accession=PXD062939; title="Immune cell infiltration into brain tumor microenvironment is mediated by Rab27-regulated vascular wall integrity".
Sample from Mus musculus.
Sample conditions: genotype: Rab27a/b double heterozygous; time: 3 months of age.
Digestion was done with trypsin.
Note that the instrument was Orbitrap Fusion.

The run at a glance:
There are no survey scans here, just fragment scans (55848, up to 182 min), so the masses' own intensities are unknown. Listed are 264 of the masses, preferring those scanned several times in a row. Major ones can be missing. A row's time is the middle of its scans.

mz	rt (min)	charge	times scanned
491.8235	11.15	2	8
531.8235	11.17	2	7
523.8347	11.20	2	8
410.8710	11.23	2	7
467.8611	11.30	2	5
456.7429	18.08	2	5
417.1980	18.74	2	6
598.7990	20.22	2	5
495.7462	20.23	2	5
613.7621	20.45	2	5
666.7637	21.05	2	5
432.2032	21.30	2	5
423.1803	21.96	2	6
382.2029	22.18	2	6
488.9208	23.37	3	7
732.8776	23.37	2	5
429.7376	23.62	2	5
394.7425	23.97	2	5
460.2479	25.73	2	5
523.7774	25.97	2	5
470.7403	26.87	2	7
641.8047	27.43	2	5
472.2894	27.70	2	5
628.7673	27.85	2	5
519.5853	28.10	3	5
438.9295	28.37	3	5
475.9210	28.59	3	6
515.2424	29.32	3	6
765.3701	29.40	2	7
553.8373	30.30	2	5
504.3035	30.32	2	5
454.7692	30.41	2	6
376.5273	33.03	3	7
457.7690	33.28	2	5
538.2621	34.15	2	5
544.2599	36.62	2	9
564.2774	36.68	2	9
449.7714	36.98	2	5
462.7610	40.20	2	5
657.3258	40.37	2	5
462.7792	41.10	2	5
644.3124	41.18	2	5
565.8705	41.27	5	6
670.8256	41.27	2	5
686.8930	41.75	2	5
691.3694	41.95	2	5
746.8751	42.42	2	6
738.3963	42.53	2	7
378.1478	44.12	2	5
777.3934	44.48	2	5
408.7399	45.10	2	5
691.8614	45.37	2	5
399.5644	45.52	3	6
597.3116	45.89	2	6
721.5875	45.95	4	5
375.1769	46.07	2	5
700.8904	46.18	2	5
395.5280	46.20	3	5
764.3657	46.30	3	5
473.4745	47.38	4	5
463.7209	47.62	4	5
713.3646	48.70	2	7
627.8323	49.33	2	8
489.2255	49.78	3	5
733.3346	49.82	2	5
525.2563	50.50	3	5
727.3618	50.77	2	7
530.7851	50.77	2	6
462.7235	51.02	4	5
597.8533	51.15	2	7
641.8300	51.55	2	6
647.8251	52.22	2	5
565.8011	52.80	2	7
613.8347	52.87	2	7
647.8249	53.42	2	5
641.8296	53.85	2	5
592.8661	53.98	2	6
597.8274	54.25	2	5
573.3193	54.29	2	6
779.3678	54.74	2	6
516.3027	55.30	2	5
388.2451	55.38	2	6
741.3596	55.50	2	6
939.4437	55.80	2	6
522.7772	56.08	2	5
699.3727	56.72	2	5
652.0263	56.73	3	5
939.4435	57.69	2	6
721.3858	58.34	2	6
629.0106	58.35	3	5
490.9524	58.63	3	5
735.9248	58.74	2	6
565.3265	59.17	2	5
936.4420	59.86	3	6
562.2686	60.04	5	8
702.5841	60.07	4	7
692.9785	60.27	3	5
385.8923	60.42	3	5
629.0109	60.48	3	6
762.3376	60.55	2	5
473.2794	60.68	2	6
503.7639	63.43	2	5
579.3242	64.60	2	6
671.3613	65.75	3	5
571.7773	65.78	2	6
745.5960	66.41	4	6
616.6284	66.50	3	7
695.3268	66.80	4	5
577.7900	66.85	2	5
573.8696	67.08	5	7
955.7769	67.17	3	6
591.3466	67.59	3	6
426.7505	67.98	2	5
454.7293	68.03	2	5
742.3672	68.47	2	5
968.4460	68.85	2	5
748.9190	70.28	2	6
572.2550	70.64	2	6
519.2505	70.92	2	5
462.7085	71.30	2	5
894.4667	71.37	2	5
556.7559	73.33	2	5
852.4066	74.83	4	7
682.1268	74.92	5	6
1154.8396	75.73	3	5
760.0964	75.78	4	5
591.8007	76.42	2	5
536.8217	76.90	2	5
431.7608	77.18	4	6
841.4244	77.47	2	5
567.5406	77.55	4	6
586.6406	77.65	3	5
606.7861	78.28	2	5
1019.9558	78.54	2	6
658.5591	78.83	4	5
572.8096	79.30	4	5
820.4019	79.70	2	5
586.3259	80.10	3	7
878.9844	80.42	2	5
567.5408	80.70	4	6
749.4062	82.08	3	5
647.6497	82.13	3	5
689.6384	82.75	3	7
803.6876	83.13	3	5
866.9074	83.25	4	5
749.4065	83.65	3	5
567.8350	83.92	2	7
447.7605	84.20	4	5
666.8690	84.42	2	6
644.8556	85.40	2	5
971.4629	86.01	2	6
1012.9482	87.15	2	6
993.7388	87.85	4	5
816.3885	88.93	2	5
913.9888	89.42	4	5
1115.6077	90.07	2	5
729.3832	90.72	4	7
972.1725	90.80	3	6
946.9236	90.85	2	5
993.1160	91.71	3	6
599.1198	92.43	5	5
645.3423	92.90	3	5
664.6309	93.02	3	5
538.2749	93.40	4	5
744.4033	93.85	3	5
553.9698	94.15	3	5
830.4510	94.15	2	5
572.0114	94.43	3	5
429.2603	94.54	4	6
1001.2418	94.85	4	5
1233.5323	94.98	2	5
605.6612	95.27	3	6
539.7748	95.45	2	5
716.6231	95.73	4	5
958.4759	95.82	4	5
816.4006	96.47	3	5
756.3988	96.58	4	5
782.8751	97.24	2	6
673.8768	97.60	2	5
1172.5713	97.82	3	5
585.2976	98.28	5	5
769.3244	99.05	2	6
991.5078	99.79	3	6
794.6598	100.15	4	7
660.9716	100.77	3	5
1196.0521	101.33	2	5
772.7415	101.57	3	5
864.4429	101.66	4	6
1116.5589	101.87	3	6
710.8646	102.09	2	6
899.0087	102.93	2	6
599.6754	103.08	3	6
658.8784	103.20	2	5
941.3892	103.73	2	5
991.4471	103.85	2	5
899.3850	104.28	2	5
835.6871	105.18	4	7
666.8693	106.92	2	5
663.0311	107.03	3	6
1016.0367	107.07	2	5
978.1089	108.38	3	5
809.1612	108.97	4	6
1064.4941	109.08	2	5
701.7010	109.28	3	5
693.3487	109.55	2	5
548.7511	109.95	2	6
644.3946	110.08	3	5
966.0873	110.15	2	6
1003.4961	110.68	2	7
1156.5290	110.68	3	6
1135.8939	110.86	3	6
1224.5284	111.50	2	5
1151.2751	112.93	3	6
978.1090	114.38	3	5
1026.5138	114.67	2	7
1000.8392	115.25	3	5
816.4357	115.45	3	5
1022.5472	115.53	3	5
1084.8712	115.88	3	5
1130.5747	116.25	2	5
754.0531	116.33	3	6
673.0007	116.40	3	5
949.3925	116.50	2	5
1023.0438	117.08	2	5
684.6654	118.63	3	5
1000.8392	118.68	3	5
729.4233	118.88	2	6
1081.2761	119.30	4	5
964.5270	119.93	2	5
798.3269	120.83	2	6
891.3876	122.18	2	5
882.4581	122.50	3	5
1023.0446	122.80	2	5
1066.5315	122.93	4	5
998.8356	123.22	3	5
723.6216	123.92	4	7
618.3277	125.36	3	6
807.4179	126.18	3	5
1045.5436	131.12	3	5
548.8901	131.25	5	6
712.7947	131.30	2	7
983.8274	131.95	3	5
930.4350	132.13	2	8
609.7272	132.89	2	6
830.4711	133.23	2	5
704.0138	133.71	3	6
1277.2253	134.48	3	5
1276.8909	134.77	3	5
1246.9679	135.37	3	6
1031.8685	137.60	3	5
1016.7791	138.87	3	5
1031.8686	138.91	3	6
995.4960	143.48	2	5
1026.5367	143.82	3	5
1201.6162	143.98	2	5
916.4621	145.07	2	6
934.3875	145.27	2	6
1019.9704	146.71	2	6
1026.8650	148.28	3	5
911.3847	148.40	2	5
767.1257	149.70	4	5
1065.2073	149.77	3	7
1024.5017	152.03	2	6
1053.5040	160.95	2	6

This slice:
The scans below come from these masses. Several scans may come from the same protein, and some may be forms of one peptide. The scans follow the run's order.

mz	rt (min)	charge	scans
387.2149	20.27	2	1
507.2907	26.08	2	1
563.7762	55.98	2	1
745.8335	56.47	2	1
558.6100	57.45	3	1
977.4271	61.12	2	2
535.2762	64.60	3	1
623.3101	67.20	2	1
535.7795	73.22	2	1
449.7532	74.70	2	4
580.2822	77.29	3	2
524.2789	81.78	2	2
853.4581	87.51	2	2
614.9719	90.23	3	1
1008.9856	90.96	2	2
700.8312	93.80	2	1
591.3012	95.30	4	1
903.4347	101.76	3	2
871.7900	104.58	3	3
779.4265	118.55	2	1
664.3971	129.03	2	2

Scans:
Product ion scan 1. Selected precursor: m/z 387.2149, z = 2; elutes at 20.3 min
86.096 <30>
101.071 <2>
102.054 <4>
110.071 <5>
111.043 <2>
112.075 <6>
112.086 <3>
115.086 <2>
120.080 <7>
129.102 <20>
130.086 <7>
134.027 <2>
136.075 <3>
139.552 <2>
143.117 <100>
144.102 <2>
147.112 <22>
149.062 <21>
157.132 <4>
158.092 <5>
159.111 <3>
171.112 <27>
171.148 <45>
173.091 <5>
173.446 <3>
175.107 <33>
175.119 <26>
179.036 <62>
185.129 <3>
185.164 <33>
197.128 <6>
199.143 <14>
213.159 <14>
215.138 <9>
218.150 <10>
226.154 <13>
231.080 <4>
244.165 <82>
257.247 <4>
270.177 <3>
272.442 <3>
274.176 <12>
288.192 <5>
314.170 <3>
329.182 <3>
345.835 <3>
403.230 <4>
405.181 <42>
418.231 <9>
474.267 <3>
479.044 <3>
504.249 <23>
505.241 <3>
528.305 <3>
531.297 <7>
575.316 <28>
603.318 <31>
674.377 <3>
Sequence: AVVVC[+58.0055]PK
Match probability: 0.90
Assigned peaks:
129.10	y1-H2O
130.09	y1-NH3
143.12	a2
147.11	y1
171.11	b2
171.15	VV-CO internal
199.14	VV internal
226.15	y2-H2O
244.17	y2
270.18	b3
405.18	y3
504.25	y4
603.32	y5

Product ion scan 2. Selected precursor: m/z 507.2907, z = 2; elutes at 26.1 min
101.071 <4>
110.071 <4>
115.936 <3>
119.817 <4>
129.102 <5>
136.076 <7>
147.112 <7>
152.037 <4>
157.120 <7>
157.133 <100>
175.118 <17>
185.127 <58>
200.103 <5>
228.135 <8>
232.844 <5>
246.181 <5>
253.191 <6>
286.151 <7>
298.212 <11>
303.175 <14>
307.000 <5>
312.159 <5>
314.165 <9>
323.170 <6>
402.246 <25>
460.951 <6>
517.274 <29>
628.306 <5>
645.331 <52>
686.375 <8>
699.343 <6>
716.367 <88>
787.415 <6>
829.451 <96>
Sequence: AILAQDVQR
Match probability: 0.99
Assigned peaks:
101.07	imm. Q
157.13	a2
175.12	y1
185.13	b2
200.10	AQ internal
228.14	VQ internal
286.15	y2-NH3
298.21	b3
303.18	y2
314.17	y5-H2O++
323.17	y5++
402.25	y3
517.27	y4
628.31	y5-NH3
645.33	y5
699.34	y6-NH3
716.37	y6
829.45	y7

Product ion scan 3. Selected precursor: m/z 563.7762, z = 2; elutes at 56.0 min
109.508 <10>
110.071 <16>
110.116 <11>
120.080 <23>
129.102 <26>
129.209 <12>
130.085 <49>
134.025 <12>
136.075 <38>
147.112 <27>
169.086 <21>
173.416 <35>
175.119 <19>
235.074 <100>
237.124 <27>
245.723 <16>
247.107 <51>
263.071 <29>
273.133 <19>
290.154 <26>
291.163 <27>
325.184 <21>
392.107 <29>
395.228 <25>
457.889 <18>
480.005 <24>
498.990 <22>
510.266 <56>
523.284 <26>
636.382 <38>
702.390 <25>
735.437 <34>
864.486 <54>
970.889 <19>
Sequence: TC[+58.0055]EVLQTFK
Match probability: 0.90
Assigned peaks:
120.08	imm. F
129.10	y1-H2O
130.09	y1-NH3
147.11	y1
235.07	a2
263.07	b2
392.11	b3
395.23	y3
523.28	y4
636.38	y5
735.44	y6
864.49	y7

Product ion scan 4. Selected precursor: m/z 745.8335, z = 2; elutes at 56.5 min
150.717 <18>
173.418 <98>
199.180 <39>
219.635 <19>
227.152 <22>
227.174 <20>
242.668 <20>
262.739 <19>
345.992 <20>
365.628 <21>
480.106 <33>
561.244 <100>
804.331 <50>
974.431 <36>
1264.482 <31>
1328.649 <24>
Sequence: LLC[+58.0055]EGLQDPQC[+58.0055]R
Match probability: 0.90
Assigned peaks:
199.18	a2
227.17	b2
561.24	y4
804.33	y6
974.43	y8
1264.48	y10

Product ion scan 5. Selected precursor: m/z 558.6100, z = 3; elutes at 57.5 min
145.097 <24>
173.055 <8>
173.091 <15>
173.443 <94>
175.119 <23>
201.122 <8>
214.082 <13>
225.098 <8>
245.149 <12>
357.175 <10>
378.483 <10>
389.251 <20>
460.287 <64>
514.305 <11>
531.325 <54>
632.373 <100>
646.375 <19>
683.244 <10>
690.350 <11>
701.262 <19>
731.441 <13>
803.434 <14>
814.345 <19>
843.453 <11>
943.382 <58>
Sequence: LDSHSC[+58.0055]LEVTAATLR
Match probability: 0.90
Assigned peaks:
145.10	TA-CO internal
173.09	TA internal
175.12	y1
201.12	a2
225.10	SH internal
389.25	y3
460.29	y4
531.33	y5
632.37	y6
683.24	b6-H2O
701.26	b6
731.44	y7
814.35	b7
843.45	y8-NH3
943.38	b8

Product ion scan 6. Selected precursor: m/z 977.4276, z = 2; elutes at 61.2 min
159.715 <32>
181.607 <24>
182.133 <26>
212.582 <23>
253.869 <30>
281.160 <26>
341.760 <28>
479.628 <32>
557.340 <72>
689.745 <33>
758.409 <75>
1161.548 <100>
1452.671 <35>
Sequence: EDAGEYQC[+58.0055]EISNPVSVR
Match probability: 0.90
Assigned peaks:
557.34	y5
758.41	y7
1161.55	y10
1452.67	y12

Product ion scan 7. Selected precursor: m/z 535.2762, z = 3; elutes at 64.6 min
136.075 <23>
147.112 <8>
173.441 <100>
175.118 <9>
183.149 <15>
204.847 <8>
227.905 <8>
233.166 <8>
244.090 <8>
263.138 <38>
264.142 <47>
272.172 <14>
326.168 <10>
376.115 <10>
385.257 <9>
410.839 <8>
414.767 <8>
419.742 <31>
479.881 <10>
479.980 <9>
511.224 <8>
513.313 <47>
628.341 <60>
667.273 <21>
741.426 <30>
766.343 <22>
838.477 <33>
Sequence: YKVC[+58.0055]DVPLDQLPR
Match probability: 0.90
Assigned peaks:
136.08	imm. Y
175.12	y1
272.17	y2
376.12	VC[+58.0055]D internal
385.26	y3
419.74	y7++
513.31	y4
628.34	y5
667.27	b5
741.43	y6
766.34	b6
838.48	y7

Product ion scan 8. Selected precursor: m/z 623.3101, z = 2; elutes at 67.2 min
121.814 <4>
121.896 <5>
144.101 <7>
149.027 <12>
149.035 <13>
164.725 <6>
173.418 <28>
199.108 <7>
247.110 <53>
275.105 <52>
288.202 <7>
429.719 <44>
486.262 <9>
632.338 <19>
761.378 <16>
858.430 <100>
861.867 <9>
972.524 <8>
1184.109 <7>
Sequence: C[+58.0055]LLPEGASELR
Match probability: 0.90
Assigned peaks:
247.11	a2
275.11	b2
288.20	y2
429.72	y8++
486.26	y9++
632.34	y6
761.38	y7
858.43	y8

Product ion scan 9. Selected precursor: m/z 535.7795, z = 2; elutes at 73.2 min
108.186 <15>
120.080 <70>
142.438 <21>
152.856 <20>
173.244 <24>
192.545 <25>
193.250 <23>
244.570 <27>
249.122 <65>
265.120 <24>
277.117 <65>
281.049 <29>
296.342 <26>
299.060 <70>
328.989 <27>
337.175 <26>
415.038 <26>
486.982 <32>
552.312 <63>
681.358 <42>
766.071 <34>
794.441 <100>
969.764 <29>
Sequence: FELELTYR
Match probability: 0.90
Assigned peaks:
120.08	imm. F
249.12	a2
265.12	TY internal
277.12	b2
552.31	y4
681.36	y5
794.44	y6

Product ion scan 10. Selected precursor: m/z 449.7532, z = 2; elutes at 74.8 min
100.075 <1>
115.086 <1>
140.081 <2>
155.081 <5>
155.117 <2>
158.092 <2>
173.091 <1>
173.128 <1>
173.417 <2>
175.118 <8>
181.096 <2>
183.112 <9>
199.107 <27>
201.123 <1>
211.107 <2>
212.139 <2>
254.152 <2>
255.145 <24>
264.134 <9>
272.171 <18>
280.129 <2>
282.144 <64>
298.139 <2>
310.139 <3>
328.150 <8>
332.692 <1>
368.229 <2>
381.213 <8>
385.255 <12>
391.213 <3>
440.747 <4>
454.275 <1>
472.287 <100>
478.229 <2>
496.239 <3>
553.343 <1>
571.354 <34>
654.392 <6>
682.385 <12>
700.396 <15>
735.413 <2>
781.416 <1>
Sequence: (fo)-AVEVSLPR
Match probability: 0.75
Assigned peaks:
158.09	y1-NH3
173.13	SL-CO internal
175.12	y1
181.10	b2-H2O
183.11	SL-H2O internal
199.11	b2
201.12	SL internal
255.15	y2-NH3
272.17	y2
310.14	b3-H2O
328.15	b3
368.23	y3-NH3
385.26	y3
440.75	precursor-H2O++
454.28	y4-H2O
472.29	y4
496.24	b5-H2O
553.34	y5-H2O
571.35	y5
682.39	y6-H2O
700.40	y6

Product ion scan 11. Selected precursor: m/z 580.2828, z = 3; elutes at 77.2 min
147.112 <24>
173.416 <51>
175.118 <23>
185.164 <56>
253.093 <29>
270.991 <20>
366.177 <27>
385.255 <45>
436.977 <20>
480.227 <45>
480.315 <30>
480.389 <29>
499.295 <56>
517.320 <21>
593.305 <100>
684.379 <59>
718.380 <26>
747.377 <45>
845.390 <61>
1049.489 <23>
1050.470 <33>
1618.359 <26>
Sequence: DHINLPGFC[+58.0055]GQNPLR
Match probability: 0.90
Assigned peaks:
175.12	y1
253.09	b2
366.18	b3
385.26	y3
480.23	b4
499.30	y4
593.31	b5
684.38	y6
747.38	b7
845.39	y7
1049.49	y9

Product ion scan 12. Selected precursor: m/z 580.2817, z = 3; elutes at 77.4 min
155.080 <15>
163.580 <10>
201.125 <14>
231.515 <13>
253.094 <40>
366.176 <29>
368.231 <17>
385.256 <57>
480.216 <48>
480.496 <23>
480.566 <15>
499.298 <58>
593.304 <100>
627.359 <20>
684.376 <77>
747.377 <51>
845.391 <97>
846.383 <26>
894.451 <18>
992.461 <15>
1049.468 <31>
The same precursor as scan 11 and at about the same time. Shared peaks include scan 11's b3, b4, b5, b7, y3, y4, y6 and y7.
Sequence: DHINLPGFC[+58.0055]GQNPLR
Match probability: 0.90
Assigned peaks:
155.08	PG internal
253.09	b2
366.18	b3
368.23	y3-NH3
385.26	y3
480.22	b4
499.30	y4
593.30	b5
627.36	y5
684.38	y6
747.38	b7
845.39	y7
894.45	b8
992.46	y8

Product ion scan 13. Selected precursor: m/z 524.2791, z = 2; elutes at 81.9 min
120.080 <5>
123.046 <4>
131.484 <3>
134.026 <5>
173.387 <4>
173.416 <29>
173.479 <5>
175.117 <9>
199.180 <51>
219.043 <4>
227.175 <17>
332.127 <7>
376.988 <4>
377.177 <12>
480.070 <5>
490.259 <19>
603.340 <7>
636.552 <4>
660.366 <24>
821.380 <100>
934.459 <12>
Sequence: LLC[+58.0055]GLLSDR
Match probability: 0.90
Assigned peaks:
175.12	y1
199.18	a2
219.04	C[+58.0055]G internal
227.18	b2
332.13	LC[+58.0055]G internal
377.18	y3
490.26	y4
603.34	y5
660.37	y6
821.38	y7
934.46	y8

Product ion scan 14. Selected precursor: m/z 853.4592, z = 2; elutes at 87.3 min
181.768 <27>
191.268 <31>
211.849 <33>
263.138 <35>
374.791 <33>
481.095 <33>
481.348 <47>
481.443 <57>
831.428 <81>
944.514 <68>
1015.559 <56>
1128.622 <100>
Sequence: VYESVLALSAEVQAAR
Match probability: 0.90
Assigned peaks:
263.14	b2
831.43	y8
944.51	y9
1015.56	y10
1128.62	y11

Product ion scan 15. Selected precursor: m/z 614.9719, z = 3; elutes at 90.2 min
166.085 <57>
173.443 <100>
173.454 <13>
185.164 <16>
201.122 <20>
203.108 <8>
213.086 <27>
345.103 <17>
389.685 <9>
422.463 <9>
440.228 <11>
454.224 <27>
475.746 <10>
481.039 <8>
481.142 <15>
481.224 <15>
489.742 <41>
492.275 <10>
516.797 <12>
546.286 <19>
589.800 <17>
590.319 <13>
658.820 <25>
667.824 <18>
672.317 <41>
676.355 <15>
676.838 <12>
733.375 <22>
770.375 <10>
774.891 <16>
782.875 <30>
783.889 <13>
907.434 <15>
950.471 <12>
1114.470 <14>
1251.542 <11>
Sequence: SLLHGDFHALSSSPDLF
Match probability: 0.99
Assigned peaks:
166.09	y1
201.12	b2
454.22	b8++
489.74	b9++
546.29	b10++
589.80	b11++
667.82	b13-H2O++
676.84	b13++
770.38	b7
782.88	b15++
907.43	b8

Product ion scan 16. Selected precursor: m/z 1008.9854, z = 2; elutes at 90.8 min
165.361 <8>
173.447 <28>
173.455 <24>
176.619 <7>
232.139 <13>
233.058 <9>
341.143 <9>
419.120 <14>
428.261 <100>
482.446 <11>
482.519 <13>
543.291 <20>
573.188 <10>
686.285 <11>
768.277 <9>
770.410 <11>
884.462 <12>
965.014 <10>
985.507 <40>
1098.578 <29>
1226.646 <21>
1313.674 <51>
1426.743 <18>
Sequence: AC[+58.0055]ADATLSQITNNIDPVGR
Match probability: 0.90
Assigned peaks:
232.14	y2
233.06	b2
419.12	b4
428.26	y4
543.29	y5
573.19	b6-H2O
686.29	b7-H2O
770.41	y7
884.46	y8
985.51	y9
1098.58	y10
1226.65	y11
1313.67	y12
1426.74	y13

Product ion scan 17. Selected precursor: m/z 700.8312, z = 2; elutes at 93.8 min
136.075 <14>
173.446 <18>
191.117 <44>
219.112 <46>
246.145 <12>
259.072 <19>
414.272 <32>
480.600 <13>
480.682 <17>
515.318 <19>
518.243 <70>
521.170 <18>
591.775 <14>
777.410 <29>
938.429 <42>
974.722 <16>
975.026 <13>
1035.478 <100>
Sequence: AFFPC[+58.0055]FDTPAVK
Match probability: 0.90
Assigned peaks:
191.12	a2
219.11	b2
259.07	PC[+58.0055] internal
414.27	y4
515.32	y5
518.24	y9++
521.17	PC[+58.0055]FD internal
591.78	y10++
777.41	y7
938.43	y8
1035.48	y9

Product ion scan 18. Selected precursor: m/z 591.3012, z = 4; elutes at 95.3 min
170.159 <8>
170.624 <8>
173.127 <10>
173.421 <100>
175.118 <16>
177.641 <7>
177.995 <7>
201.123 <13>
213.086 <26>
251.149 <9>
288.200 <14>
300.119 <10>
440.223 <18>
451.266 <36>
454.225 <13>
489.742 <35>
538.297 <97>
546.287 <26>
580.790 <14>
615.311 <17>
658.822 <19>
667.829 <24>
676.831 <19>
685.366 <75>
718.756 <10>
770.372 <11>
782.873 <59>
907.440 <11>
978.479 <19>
Compared with scan 15, the neutral mass is about 519.28 Da heavier. Recurring here: that scan's b2, b8, b8++, b9++, b10++, b13++ and b15++. Shifted by that mass: that scan's y1 to 685.37 (y5 here).
Sequence: SLLHGDFHALSSSPDLFSYIR
Match probability: 0.99
Assigned peaks:
173.13	a2
175.12	y1
201.12	b2
213.09	PD internal
251.15	LH internal
288.20	y2
300.12	SPD internal
451.27	b4
454.23	b8++
489.74	b9++
538.30	y4
546.29	b10++
580.79	b11-H2O++
667.83	b13-H2O++
676.83	b13++
685.37	y5
782.87	b15++
907.44	b8
978.48	b9

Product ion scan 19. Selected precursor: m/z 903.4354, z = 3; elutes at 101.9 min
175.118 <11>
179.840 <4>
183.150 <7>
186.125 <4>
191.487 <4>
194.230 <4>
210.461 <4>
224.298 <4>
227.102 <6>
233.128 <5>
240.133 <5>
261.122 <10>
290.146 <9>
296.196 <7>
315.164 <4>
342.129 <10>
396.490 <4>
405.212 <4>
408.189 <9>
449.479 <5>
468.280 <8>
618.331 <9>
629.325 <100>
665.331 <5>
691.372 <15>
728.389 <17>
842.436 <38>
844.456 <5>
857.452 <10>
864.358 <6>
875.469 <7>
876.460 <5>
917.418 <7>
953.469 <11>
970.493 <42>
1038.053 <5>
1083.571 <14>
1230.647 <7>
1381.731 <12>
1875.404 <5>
Sequence: EKPYFPIPEDC[+58.0055]TFIQNVPLEDR
Match probability: 0.90
Assigned peaks:
175.12	y1
227.10	PE internal
233.13	PY-CO internal
240.13	b2-H2O
261.12	PY internal
290.15	y2
315.16	y5++
342.13	PED internal
408.19	PYF internal
618.33	PYFPI internal
629.33	y5
665.33	b5
728.39	y6
842.44	y7
857.45	b7-H2O
875.47	b7
917.42	y15++
953.47	y8-NH3
970.49	y8
1083.57	y9
1230.65	y10

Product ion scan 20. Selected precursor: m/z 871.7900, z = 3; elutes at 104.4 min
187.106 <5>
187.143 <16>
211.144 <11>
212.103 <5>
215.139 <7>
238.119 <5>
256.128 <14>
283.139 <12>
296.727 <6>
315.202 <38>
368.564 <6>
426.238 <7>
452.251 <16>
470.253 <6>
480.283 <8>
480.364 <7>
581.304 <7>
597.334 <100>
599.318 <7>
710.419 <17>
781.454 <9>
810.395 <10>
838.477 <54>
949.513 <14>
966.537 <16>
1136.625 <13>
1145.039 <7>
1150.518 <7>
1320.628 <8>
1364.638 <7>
Sequence: TLPGTPVFSYGDELGLQGALPGQPAK
Match probability: 0.90
Assigned peaks:
187.14	a2
211.14	LP internal
215.14	b2
238.12	PGT-H2O internal
256.13	PGT internal
283.14	PGQ internal
315.20	y3
426.24	y4-NH3
452.25	b5-H2O
597.33	y6
599.32	PGTPVF internal
710.42	y7
781.45	y8
838.48	y9
949.51	y10-NH3
966.54	y10
1136.63	y12
1364.64	b13

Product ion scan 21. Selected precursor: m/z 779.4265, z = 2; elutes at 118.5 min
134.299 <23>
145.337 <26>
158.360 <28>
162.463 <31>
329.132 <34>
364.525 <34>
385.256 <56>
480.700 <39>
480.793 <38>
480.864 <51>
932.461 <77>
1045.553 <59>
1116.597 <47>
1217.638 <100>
Sequence: LAGVTALSC[+58.0055]WLPLR
Match probability: 0.90
Assigned peaks:
385.26	y3
932.46	y7
1045.55	y8
1116.60	y9
1217.64	y10

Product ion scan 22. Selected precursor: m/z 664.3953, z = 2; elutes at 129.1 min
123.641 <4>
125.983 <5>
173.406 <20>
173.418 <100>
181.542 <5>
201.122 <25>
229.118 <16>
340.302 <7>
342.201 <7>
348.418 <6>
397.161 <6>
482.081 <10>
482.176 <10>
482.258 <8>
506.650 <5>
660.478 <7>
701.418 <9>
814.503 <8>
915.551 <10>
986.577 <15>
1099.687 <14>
Sequence: DILATINVILDK
Match probability: 0.90
Assigned peaks:
201.12	a2
229.12	b2
342.20	b3
701.42	y6
814.50	y7
915.55	y8
986.58	y9

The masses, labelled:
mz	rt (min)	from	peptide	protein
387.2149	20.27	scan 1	AVVVC[+58.0055]PK	Hnrnpu
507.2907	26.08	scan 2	AILAQDVQR	Adgrf5
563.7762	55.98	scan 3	TC[+58.0055]EVLQTFK	Serpinb9
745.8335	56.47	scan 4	LLC[+58.0055]EGLQDPQC[+58.0055]R	Rnh1
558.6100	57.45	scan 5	LDSHSC[+58.0055]LEVTAATLR	Rnpep
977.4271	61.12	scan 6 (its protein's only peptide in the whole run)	EDAGEYQC[+58.0055]EISNPVSVR	Ceacam1 (rests on one peptide)
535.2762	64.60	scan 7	YKVC[+58.0055]DVPLDQLPR	Bpgm
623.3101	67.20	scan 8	C[+58.0055]LLPEGASELR	Rnpep
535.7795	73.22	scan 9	FELELTYR	Rnpep
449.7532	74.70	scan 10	(fo)-AVEVSLPR (uncertain)	-
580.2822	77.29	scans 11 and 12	DHINLPGFC[+58.0055]GQNPLR	Pnp
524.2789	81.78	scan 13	LLC[+58.0055]GLLSDR	Mif
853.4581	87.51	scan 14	VYESVLALSAEVQAAR	Cldn5
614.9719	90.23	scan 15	SLLHGDFHALSSSPDLF	Slc3a2
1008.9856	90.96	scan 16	AC[+58.0055]ADATLSQITNNIDPVGR	Gnb1
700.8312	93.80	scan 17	AFFPC[+58.0055]FDTPAVK	Rnpep
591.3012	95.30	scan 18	SLLHGDFHALSSSPDLFSYIR	Slc3a2
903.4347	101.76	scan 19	EKPYFPIPEDC[+58.0055]TFIQNVPLEDR	Hnrnpu
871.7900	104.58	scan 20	TLPGTPVFSYGDELGLQGALPGQPAK	Slc3a2
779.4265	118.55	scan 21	LAGVTALSC[+58.0055]WLPLR	Lypla1
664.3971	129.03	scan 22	DILATINVILDK	Adgrf5

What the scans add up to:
- Scans 1 and 19: 2 peptides of Heterogeneous nuclear ribonucleoprotein U (Hnrnpu, Q8VEK3). These scans cover residues 439-460 and 579-585 of its 800 residues.
- Scans 2 and 22: 2 peptides of Adhesion G protein-coupled receptor F5 (Adgrf5, G5E8Q8). These scans cover residues 793-804 and 906-914 of its 1348 residues.
- Scans 5, 8, 9 and 17: 4 peptides of Aminopeptidase B (Rnpep, Q8VCT3). These scans cover residues 69-94, 136-143 and 177-188 of its 650 residues.
- Scans 15, 18 and 20: 3 peptides of Amino acid transporter heavy chain SLC3A2 (Slc3a2, P10852). These scans cover residues 353-378 and 428-448 of its 526 residues.